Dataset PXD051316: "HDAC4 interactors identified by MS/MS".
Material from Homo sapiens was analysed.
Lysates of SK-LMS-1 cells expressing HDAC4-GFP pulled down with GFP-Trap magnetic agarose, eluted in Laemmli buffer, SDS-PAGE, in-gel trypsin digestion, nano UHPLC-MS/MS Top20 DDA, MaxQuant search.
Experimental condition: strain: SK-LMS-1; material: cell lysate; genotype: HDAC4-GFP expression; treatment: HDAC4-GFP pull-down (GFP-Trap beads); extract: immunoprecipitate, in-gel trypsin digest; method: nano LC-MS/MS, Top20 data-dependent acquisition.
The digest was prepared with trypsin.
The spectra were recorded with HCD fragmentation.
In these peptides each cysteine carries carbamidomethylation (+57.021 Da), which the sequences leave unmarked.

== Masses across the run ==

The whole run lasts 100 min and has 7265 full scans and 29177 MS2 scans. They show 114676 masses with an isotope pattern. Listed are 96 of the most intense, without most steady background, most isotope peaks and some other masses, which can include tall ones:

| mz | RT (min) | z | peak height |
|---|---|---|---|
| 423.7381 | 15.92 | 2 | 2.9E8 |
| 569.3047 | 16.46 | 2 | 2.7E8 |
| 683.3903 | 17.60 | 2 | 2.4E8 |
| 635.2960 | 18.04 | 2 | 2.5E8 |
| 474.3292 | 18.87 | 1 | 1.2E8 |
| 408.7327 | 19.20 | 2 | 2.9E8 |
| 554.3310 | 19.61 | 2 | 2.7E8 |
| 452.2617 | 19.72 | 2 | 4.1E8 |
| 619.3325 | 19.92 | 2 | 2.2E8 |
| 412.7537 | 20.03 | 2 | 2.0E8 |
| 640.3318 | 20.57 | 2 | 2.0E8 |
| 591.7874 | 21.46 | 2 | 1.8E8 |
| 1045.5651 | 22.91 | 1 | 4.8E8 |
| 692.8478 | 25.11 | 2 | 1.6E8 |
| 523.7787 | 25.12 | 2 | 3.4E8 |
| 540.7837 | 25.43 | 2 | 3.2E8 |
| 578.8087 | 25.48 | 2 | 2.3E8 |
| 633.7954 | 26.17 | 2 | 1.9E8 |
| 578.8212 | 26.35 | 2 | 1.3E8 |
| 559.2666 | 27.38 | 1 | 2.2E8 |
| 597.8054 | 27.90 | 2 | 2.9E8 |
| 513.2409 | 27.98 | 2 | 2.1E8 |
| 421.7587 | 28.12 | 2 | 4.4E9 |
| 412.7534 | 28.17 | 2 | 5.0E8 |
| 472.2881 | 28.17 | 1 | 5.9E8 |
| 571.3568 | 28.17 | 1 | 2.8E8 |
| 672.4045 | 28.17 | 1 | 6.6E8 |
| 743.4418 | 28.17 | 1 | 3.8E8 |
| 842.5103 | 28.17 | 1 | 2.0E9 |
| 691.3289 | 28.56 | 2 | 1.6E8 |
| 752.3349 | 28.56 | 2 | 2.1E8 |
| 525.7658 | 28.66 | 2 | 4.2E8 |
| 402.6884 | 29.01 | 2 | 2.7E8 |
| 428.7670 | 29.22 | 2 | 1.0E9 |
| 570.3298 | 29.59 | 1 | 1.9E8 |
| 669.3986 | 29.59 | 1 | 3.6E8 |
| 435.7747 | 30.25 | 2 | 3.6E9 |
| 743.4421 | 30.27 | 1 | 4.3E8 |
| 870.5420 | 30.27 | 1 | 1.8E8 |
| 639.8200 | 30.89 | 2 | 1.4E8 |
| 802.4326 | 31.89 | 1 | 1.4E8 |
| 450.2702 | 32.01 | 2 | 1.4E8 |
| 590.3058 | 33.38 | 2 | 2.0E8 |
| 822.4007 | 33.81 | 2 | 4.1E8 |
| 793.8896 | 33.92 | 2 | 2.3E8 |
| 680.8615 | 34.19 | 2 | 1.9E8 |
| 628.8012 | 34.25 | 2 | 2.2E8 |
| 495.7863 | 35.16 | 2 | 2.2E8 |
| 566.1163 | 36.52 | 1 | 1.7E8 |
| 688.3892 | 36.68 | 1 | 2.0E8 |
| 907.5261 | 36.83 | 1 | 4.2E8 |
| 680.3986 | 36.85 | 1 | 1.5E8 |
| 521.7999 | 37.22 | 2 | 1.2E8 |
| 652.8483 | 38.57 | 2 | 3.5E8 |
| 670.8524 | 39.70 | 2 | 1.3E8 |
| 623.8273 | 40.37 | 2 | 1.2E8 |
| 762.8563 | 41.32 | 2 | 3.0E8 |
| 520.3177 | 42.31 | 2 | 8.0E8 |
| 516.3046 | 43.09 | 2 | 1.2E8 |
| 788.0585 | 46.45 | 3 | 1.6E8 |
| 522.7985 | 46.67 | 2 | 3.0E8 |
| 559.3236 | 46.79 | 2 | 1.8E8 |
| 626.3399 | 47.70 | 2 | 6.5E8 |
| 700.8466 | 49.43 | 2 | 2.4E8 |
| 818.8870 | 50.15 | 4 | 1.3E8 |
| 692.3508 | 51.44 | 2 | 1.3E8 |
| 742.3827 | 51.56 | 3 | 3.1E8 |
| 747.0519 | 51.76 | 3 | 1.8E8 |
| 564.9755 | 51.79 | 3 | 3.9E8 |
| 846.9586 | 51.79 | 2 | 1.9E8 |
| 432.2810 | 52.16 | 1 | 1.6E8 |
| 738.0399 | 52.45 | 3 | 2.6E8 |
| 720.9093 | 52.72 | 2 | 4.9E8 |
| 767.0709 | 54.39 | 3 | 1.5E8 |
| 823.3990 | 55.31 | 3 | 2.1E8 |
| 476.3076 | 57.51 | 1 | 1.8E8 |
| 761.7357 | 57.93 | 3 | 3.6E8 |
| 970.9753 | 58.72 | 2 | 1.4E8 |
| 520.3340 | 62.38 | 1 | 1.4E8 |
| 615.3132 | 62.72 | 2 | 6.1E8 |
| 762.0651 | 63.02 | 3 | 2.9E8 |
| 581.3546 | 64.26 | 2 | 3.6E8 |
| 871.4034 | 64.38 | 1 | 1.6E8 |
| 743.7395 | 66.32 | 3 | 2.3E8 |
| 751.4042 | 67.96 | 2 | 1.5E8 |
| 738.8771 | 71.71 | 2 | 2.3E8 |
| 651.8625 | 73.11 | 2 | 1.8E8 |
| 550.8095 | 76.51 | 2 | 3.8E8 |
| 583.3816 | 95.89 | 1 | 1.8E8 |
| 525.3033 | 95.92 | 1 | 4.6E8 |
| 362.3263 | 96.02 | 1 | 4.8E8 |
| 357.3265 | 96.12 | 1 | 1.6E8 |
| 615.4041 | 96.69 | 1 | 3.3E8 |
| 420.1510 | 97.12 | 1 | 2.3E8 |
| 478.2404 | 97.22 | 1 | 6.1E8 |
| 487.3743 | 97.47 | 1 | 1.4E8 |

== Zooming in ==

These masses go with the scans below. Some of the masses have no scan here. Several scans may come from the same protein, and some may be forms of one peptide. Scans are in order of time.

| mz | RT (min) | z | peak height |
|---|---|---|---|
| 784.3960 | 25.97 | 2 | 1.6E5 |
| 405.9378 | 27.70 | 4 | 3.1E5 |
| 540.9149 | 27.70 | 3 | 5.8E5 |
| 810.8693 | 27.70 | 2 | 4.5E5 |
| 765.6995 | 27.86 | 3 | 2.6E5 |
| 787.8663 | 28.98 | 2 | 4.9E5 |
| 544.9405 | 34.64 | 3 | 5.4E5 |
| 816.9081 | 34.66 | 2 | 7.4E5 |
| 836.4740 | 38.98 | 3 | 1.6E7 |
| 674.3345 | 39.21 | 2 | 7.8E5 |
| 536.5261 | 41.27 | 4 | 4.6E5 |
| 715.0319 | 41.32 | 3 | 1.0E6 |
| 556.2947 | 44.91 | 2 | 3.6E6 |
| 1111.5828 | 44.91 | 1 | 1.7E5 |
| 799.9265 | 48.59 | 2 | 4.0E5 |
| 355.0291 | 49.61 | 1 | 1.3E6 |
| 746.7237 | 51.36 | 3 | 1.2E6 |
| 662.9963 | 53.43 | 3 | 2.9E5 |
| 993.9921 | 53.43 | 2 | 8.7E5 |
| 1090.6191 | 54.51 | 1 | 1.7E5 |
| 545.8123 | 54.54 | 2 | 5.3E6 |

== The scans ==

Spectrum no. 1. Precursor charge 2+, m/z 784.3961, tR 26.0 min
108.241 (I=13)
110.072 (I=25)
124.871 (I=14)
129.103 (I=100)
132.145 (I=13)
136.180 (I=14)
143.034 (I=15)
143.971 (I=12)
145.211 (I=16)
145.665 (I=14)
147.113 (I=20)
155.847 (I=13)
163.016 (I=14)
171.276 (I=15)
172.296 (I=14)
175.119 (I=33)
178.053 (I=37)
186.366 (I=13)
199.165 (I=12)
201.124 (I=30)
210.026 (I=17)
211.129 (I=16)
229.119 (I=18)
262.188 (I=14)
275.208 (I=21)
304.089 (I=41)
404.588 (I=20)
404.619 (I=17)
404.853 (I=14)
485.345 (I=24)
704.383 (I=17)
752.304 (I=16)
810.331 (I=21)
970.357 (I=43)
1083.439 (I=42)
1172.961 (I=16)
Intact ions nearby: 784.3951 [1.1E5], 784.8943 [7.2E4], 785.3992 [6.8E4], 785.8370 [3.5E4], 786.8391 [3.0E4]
Top candidate: DLEEDHACIPIKK
Confidence in the match: leaning, 80%
Close rivals: none
Fragment assignments: [(110.072, "imm(H)"), (129.103, "y1-H2O"), (147.113, "y1"), (201.124, "a2"), (229.119, "b2"), (275.208, "y2"), (485.345, "y4"), (810.331, "b7"), (970.357, "b8"), (1083.439, "b9")]

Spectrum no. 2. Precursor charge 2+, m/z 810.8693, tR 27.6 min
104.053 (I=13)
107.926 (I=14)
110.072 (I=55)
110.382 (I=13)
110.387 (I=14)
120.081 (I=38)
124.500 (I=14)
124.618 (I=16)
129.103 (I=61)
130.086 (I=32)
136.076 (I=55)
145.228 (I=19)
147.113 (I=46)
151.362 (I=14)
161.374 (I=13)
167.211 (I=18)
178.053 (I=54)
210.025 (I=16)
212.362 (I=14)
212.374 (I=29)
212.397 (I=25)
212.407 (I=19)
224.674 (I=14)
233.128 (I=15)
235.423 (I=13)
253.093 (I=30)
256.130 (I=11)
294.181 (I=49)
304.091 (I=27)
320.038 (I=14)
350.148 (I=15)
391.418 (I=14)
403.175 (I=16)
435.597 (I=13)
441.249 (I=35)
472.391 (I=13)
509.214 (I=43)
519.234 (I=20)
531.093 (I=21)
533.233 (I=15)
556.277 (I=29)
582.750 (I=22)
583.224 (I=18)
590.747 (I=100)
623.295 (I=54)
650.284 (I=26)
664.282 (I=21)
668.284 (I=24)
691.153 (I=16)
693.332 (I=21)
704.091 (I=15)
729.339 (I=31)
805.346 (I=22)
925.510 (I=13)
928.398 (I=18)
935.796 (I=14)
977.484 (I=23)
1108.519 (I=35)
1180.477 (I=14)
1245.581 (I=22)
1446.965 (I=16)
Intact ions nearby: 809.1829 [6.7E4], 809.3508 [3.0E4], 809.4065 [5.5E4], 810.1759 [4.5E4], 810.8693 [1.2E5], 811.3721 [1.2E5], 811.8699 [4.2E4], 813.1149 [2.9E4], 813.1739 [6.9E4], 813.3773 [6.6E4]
Top candidate: YPDHMK[+27.9949]QHDFFK
Confidence in the match: fairly confident, 90%
Close rivals: none
Fragment assignments: [(104.053, "imm(M)"), (110.072, "imm(H)"), (120.081, "imm(F)"), (129.103, "y1-H2O"), (130.086, "y1-NH3"), (136.076, "imm(Y)"), (147.113, "y1"), (233.128, "a2"), (253.093, "internal-DH"), (294.181, "y2"), (350.148, "internal-PDH"), (441.249, "y3"), (533.233, "b8 2+"), (556.277, "y4"), (590.747, "b9 2+"), (623.295, "y9 2+"), (664.282, "b10 2+"), (693.332, "y5"), (729.339, "y11 2+"), (928.398, "b7"), (977.484, "y7"), (1108.519, "y8"), (1180.477, "b9"), (1245.581, "y9")]

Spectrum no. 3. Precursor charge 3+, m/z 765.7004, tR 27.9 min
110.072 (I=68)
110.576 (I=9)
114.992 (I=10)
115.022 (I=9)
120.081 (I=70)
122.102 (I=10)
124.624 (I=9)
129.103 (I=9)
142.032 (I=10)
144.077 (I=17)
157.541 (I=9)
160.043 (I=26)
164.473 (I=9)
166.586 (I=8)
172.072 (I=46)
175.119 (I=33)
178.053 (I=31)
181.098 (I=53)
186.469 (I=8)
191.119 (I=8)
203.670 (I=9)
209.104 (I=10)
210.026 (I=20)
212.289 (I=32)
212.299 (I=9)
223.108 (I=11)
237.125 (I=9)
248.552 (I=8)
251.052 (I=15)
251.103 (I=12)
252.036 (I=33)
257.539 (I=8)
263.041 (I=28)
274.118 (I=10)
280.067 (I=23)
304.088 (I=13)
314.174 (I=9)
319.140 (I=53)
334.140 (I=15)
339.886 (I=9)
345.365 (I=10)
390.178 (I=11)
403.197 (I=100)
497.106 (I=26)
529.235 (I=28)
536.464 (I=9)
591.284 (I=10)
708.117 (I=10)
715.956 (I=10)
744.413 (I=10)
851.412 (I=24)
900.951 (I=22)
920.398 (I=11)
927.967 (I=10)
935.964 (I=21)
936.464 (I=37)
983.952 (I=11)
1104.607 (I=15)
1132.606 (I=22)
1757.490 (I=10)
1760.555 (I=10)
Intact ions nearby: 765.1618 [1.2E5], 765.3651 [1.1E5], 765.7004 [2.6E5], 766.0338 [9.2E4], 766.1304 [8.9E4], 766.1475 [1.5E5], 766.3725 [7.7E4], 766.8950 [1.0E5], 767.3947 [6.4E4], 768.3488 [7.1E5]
Top candidate: no confident match

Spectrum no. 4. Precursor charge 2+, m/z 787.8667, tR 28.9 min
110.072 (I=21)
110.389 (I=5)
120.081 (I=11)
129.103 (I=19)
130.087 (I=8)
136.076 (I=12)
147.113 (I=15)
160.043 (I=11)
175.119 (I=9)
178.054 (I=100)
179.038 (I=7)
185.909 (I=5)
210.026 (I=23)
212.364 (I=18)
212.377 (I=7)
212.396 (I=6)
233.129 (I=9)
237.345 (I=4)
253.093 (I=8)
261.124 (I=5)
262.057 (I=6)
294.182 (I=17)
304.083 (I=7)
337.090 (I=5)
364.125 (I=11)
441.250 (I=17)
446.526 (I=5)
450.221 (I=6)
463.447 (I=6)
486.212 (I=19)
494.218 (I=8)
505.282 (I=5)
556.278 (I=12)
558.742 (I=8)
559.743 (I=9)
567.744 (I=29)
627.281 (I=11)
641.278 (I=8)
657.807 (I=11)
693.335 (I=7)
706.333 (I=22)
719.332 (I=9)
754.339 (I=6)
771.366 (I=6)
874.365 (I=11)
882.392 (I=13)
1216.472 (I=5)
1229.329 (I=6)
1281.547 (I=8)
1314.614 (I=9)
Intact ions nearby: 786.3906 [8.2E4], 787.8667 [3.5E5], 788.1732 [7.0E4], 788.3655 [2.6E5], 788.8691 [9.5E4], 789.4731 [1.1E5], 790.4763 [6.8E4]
Against scan 2, the neutral mass is about 46.01 Da lighter. The peaks in common include that scan's y1, y2, y3, y4 and y5. Moved by the same mass, divided by the ion's charge: that scan's b7 to 882.392, b9 2+ to 567.744, b10 2+ to 641.278, y11 2+ to 706.333.
Top candidate: YPD[-18.0106]HMKQHDFFK
Confidence in the match: leaning, 80%
Close rivals: none
Fragment assignments: [(110.072, "imm(H)"), (120.081, "imm(F)"), (129.103, "y1-H2O"), (130.087, "y1-NH3"), (136.076, "imm(Y)"), (147.113, "y1"), (233.129, "a2"), (253.093, "internal-HD"), (261.124, "b2"), (294.182, "y2"), (441.250, "y3"), (494.218, "internal-D[-18.0106]HMK"), (556.278, "y4"), (558.742, "b9-H2O 2+"), (567.744, "b9 2+"), (641.278, "b10 2+"), (657.807, "y10 2+"), (693.335, "y5"), (706.333, "y11 2+"), (719.332, "internal-PD[-18.0106]HMKQ"), (754.339, "b6"), (882.392, "b7"), (1281.547, "b10"), (1314.614, "y10")]

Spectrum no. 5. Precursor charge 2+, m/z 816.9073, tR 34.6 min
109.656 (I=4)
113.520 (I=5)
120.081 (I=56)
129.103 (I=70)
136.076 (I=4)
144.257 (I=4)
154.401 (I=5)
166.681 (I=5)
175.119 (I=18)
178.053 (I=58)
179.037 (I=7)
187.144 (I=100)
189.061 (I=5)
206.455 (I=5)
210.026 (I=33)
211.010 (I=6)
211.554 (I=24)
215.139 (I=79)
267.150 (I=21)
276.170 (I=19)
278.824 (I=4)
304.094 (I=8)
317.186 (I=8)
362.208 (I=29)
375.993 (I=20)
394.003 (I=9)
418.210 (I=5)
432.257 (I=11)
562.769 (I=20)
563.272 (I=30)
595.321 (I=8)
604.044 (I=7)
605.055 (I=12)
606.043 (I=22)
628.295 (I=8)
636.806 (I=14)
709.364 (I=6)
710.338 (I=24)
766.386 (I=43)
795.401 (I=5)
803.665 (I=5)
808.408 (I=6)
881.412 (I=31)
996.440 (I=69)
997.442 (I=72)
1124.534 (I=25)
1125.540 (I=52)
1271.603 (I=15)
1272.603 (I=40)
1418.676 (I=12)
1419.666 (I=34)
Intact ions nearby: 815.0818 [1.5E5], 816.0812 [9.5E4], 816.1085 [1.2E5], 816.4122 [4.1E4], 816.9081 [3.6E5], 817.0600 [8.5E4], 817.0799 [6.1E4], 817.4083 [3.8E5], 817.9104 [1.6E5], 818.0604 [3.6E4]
Top candidate: TIFFKDDGNYK[+27.9949]TR
Confidence in the match: fairly confident, 90%
Close rivals: none
Fragment assignments: [(120.081, "imm(F)"), (136.076, "imm(Y)"), (175.119, "y1"), (187.144, "a2"), (215.139, "b2"), (276.170, "y2"), (362.208, "b3"), (432.257, "y3"), (562.769, "y9 2+"), (595.321, "y4"), (709.364, "y5"), (766.386, "y6"), (881.412, "y7"), (996.440, "y8"), (997.442, "y8 13C"), (1124.534, "y9"), (1271.603, "y10"), (1418.676, "y11")]

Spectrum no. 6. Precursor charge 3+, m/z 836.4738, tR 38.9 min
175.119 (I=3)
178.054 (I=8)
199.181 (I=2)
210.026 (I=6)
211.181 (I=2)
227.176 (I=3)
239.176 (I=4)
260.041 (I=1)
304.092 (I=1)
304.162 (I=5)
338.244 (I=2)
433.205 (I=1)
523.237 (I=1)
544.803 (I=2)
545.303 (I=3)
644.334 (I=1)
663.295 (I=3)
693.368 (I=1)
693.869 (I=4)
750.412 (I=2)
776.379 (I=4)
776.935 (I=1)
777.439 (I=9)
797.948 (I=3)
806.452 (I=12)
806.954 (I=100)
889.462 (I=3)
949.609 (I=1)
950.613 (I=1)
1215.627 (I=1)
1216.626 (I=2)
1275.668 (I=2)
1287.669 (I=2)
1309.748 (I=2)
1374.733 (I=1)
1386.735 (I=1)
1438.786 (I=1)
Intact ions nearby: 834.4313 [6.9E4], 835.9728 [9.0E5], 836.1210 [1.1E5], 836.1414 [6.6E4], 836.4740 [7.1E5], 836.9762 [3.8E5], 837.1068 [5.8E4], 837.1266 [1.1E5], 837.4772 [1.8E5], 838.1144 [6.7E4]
Top candidate: IKWLPQQNAAHSLLSTNDKTIK isolated at M+1
Confidence in the match: tentative, 45%
Close rivals: IKWLPQQNAAHSLLSTN[+0.9840]DKTIK (doubtful, 10%); VQQLHSLRNSFKLPPHISLHR (doubtful, 10%)
Fragment assignments, assuming the first: [(889.462, "y8-NH3"), (1374.733, "b12")]

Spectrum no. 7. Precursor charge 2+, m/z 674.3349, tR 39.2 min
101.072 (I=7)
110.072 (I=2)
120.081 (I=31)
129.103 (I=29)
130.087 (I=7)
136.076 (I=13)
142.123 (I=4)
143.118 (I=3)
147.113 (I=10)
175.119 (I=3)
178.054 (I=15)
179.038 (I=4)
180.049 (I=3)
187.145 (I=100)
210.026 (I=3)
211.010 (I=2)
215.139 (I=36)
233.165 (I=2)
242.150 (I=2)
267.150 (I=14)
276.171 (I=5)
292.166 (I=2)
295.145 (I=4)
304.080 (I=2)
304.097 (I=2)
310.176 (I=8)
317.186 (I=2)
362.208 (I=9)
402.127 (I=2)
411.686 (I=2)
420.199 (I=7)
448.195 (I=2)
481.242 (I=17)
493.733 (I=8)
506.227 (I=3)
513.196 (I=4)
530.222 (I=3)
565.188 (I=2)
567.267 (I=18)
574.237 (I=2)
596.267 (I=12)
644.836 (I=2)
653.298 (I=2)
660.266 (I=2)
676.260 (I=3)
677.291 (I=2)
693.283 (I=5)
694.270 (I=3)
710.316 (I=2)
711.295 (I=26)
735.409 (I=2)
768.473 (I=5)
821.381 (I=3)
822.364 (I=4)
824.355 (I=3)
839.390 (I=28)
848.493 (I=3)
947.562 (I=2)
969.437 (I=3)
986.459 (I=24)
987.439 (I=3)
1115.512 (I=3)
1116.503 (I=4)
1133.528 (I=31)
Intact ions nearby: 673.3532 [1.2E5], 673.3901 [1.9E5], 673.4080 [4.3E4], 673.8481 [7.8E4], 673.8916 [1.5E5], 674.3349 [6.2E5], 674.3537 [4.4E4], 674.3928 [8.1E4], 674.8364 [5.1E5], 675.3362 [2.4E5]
Relative to scan 5, the neutral mass is about 285.14 Da lighter. The peaks in common include scan 5's b2 and b3. Moved by the same mass: scan 5's y3 to 147.113 (y1 here), y4 to 310.176 (y2 here), y6 to 481.242 (y4 here), y7 to 596.267 (y5 here), y8 to 711.295 (y6 here).
Top candidate: TIFFKDDGNYK
Confidence in the match: confident, 99%
Close rivals: none
Fragment assignments: [(120.081, "imm(F)"), (129.103, "y1-H2O"), (130.087, "y1-NH3"), (136.076, "imm(Y)"), (147.113, "y1"), (187.145, "a2"), (215.139, "b2"), (267.150, "internal-FF-CO"), (276.171, "internal-FK"), (292.166, "y2-H2O"), (295.145, "internal-FF"), (310.176, "y2"), (362.208, "b3"), (402.127, "internal-DDGN"), (411.686, "y7-NH3 2+"), (420.199, "y7 2+"), (481.242, "y4"), (493.733, "y8 2+"), (506.227, "internal-FKDD"), (567.267, "y9 2+"), (596.267, "y5"), (693.283, "y6-H2O"), (694.270, "y6-NH3"), (711.295, "y6"), (821.381, "y7-H2O"), (822.364, "y7-NH3"), (839.390, "y7"), (969.437, "y8-NH3"), (986.459, "y8"), (1115.512, "y9-H2O"), (1116.503, "y9-NH3"), (1133.528, "y9")]

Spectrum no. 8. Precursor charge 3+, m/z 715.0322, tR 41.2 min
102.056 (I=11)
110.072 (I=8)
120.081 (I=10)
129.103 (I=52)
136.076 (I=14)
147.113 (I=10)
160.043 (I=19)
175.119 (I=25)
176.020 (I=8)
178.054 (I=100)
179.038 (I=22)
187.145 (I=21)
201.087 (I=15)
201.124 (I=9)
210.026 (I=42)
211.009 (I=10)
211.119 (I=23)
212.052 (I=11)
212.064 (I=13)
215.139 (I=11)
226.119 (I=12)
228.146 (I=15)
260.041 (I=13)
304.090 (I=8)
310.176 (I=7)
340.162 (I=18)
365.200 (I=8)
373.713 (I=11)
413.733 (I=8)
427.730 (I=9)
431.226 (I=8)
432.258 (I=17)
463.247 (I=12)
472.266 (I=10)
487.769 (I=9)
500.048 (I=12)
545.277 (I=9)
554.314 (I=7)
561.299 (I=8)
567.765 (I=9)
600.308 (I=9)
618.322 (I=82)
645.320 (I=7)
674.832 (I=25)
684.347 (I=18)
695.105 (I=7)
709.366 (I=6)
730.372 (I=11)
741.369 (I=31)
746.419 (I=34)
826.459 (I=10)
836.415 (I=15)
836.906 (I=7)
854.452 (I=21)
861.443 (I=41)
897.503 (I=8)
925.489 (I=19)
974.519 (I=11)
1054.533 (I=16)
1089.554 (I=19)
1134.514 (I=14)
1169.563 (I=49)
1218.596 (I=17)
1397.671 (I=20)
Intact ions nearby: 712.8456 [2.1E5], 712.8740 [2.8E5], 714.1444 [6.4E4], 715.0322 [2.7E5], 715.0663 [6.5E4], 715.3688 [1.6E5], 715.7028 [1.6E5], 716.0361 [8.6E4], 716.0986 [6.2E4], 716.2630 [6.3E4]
Top candidate: ARPFPDGLAEDIDKGEVSAR
Confidence in the match: confident, 99%
Close rivals: none
Fragment assignments: [(102.056, "imm(E)"), (120.081, "imm(F)"), (175.119, "y1"), (201.087, "internal-AE"), (211.119, "b2-NH3"), (228.146, "b2"), (365.200, "y7-NH3 2+"), (373.713, "y7 2+"), (427.730, "b8 2+"), (431.226, "y8 2+"), (432.258, "y4"), (463.247, "b9 2+"), (472.266, "b4"), (487.769, "y9 2+"), (545.277, "y10 2+"), (561.299, "y5"), (600.308, "y6-H2O"), (618.322, "y6"), (645.320, "y12 2+"), (684.347, "b6"), (730.372, "y14 2+"), (741.369, "b7"), (746.419, "y7"), (826.459, "a8"), (836.415, "y16 2+"), (854.452, "b8"), (861.443, "y8"), (925.489, "b9"), (974.519, "y9"), (1054.533, "b10"), (1089.554, "y10"), (1169.563, "b11"), (1218.596, "y11"), (1397.671, "b13")]

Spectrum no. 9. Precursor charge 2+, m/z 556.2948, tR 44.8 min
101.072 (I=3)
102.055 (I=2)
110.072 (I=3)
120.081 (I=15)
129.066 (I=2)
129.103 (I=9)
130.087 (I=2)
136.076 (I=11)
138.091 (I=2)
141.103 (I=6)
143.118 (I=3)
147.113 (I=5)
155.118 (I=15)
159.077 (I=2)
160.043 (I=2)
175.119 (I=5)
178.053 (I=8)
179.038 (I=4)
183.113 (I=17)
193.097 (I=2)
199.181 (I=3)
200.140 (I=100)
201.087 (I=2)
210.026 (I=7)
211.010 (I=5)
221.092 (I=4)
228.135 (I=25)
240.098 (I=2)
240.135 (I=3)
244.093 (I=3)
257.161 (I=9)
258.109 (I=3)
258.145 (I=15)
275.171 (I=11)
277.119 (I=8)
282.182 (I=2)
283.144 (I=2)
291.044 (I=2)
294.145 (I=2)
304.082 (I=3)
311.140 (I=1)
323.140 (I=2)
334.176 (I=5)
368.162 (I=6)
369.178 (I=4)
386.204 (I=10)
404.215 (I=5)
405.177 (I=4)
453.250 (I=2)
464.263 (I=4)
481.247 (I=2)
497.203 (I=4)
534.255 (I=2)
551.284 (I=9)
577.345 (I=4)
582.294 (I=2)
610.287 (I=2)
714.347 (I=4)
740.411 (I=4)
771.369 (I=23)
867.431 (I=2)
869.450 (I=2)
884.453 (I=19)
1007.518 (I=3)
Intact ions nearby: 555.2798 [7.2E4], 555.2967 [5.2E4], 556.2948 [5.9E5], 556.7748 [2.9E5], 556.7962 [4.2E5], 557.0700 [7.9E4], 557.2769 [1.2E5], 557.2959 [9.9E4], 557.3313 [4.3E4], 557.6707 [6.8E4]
Top candidate: NIIGYFEQK
Confidence in the match: confident, 99%
Close rivals: none
Fragment assignments: [(101.072, "imm(Q)"), (102.055, "imm(E)"), (120.081, "imm(F)"), (129.103, "y1-H2O"), (130.087, "y1-NH3"), (136.076, "imm(Y)"), (147.113, "y1"), (193.097, "internal-GY-CO"), (200.140, "a2"), (221.092, "internal-GY"), (228.135, "b2"), (240.098, "internal-EQ-H2O"), (257.161, "y2-H2O"), (258.109, "internal-EQ"), (258.145, "y2-NH3"), (275.171, "y2"), (277.119, "internal-FE"), (283.144, "internal-YF-CO"), (311.140, "internal-YF"), (334.176, "internal-IGY"), (368.162, "internal-GYF"), (386.204, "y3-H2O"), (404.215, "y3"), (405.177, "internal-FEQ"), (481.247, "internal-IGYF"), (497.203, "internal-GYFE"), (534.255, "y4-NH3"), (551.284, "y4"), (714.347, "y5"), (771.369, "y6"), (867.431, "y7-NH3"), (884.453, "y7")]

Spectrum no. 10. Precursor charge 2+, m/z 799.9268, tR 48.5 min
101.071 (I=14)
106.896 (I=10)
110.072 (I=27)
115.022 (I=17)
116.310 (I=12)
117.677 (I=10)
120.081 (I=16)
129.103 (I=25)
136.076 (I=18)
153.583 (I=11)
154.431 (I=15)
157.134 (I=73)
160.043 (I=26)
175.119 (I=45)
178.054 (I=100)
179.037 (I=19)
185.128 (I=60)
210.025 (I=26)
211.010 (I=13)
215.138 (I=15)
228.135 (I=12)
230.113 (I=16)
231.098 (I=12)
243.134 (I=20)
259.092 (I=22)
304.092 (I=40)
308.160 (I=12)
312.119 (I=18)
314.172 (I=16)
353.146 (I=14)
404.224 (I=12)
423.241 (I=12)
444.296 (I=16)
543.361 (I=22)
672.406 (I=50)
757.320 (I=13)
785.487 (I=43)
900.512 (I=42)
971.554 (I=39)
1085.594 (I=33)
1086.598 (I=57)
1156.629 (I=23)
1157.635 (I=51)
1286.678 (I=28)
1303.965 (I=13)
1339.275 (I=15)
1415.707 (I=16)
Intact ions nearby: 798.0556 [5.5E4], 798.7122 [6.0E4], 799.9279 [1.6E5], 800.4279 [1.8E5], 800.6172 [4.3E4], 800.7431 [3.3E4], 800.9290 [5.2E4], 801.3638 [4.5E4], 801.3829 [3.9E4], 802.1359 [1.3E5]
Top candidate: ALEEANADLEVK[+27.9949]IR
Confidence in the match: fairly confident, 90%
Close rivals: none
Fragment assignments: [(157.134, "a2"), (175.119, "y1"), (185.128, "b2"), (314.172, "b3"), (444.296, "y3"), (543.361, "y4"), (672.406, "y5"), (785.487, "y6"), (900.512, "y7"), (971.554, "y8"), (1085.594, "y9"), (1156.629, "y10")]

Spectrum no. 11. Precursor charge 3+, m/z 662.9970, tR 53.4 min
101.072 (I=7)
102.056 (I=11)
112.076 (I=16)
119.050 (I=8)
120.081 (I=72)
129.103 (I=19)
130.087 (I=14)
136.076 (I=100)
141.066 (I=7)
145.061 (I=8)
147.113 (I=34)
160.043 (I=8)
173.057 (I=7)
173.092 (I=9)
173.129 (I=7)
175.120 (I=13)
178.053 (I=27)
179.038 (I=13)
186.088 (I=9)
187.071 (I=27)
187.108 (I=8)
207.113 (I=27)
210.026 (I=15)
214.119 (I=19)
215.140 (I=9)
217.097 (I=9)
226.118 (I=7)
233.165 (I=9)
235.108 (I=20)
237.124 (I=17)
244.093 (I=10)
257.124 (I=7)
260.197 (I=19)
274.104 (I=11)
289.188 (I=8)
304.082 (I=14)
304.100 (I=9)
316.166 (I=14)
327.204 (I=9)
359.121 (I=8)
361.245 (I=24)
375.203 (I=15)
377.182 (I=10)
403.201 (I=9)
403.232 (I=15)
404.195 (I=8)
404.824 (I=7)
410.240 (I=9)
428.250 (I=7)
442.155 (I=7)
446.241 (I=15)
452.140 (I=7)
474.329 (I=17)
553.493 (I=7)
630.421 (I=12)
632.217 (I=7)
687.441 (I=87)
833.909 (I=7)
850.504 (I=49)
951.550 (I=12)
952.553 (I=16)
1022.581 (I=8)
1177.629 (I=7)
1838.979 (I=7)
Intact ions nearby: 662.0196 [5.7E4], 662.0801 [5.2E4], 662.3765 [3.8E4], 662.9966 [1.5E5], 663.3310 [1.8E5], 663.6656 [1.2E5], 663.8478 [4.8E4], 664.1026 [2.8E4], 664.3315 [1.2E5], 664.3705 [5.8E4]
Top candidate: FSVSGEGEGDATYGK[+27.9949]LTLK
Confidence in the match: fairly confident, 90%
Close rivals: none
Fragment assignments: [(102.056, "imm(E)"), (120.081, "imm(F)"), (129.103, "y1-H2O"), (130.087, "y1-NH3"), (136.076, "imm(Y)"), (145.061, "internal-SG"), (147.113, "y1"), (173.057, "internal-GD"), (173.092, "internal-AT"), (187.071, "internal-GE"), (187.108, "internal-SV"), (207.113, "a2"), (214.119, "internal-GK[+27.9949]"), (215.140, "internal-LT"), (217.097, "b2-H2O"), (235.108, "b2"), (244.093, "internal-GEG"), (260.197, "y2"), (274.104, "internal-SGE"), (316.166, "b3-H2O"), (327.204, "internal-GK[+27.9949]L"), (359.121, "internal-GEGD"), (361.245, "y3"), (377.182, "internal-YGK[+27.9949]"), (403.201, "b4-H2O"), (428.250, "internal-GK[+27.9949]LT"), (474.329, "y4"), (630.421, "y5"), (687.441, "y6"), (850.504, "y7"), (951.550, "y8"), (1022.581, "y9")]

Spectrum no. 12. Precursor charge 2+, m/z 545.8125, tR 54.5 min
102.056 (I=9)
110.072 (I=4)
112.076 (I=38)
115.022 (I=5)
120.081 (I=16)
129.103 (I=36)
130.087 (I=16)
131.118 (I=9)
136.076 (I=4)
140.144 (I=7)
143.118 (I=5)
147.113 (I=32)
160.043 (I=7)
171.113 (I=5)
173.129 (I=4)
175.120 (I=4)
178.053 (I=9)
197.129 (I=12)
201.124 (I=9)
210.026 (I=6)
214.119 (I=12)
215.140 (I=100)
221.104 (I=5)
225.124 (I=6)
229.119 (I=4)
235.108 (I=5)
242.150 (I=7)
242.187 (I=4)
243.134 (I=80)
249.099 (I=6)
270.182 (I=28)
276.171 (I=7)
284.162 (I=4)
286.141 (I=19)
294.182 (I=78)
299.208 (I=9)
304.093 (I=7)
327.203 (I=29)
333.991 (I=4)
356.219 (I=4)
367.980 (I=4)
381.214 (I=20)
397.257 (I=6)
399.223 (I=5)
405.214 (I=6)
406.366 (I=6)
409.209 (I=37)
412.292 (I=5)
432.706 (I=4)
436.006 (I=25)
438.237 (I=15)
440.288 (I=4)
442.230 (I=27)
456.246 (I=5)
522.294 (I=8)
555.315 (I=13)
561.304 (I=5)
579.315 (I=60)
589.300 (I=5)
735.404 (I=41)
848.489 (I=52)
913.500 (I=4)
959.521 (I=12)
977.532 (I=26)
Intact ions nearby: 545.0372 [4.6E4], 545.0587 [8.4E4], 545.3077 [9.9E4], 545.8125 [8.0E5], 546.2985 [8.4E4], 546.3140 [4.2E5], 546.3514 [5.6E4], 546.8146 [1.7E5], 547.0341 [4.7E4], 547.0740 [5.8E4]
Top candidate: IELK[+27.9949]GIDFK
Confidence in the match: fairly confident, 90%
Close rivals: none
Fragment assignments: [(102.056, "imm(E)"), (120.081, "imm(F)"), (129.103, "y1-H2O"), (130.087, "y1-NH3"), (143.118, "internal-GI-CO"), (147.113, "y1"), (171.113, "internal-GI"), (201.124, "internal-ID-CO"), (214.119, "internal-K[+27.9949]G"), (215.140, "a2"), (225.124, "b2-H2O"), (229.119, "internal-ID"), (242.187, "internal-LK[+27.9949]-CO"), (243.134, "b2"), (270.182, "internal-LK[+27.9949]"), (276.171, "y2-H2O"), (286.141, "internal-GID"), (294.182, "y2"), (327.203, "internal-LK[+27.9949]G"), (356.219, "b3"), (399.223, "b7 2+"), (409.209, "y3"), (440.288, "internal-LK[+27.9949]GI"), (442.230, "internal-K[+27.9949]GID"), (456.246, "internal-ELK[+27.9949]G"), (522.294, "y4"), (561.304, "y5-H2O"), (579.315, "y5"), (735.404, "y6"), (848.489, "y7"), (959.521, "y8-H2O"), (977.532, "y8")]

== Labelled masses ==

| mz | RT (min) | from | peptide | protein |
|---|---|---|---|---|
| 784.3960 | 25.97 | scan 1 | DLEEDHACIPIKK (uncertain) | EEF2, if the peptide is right |
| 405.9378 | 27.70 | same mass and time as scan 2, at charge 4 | YPDHMK[+27.9949]QHDFFK | GFP |
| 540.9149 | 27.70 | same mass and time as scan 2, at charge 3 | YPDHMK[+27.9949]QHDFFK | GFP |
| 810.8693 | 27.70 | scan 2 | YPDHMK[+27.9949]QHDFFK | GFP |
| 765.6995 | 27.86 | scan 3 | unassigned | - |
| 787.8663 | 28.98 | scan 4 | YPD[-18.0106]HMKQHDFFK (uncertain) | GFP, if the peptide is right |
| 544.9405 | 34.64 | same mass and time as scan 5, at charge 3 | TIFFKDDGNYK[+27.9949]TR | GFP |
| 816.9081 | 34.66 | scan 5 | TIFFKDDGNYK[+27.9949]TR | GFP |
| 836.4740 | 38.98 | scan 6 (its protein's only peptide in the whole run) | IKWLPQQNAAHSLLSTNDKTIK isolated at M+1 (only a guess) | PPP2R2C, if the peptide is right (rests on one peptide) |
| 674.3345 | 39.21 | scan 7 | TIFFKDDGNYK | GFP |
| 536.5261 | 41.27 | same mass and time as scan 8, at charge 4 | ARPFPDGLAEDIDKGEVSAR | EEF2 |
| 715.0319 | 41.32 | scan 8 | ARPFPDGLAEDIDKGEVSAR | EEF2 |
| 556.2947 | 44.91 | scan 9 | NIIGYFEQK | ERP44 |
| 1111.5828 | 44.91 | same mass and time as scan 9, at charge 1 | NIIGYFEQK | ERP44 |
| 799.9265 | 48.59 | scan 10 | ALEEANADLEVK[+27.9949]IR | KRT14 (or a close relative), a contaminant |
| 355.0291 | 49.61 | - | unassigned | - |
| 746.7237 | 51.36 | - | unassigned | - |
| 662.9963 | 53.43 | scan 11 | FSVSGEGEGDATYGK[+27.9949]LTLK | GFP |
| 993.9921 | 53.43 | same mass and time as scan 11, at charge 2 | FSVSGEGEGDATYGK[+27.9949]LTLK | GFP |
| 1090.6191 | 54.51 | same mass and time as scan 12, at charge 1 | IELK[+27.9949]GIDFK | GFP |
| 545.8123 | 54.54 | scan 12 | IELK[+27.9949]GIDFK | GFP |

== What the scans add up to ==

- Scans 2, 5, 7, 11 and 12: 5 peptides of Green fluorescent protein (GFP, P42212, Aequorea victoria). These scans cover residues 27-45, 74-85, 97-109 and 123-131 of its 238 residues. Scan 4 may belong here too.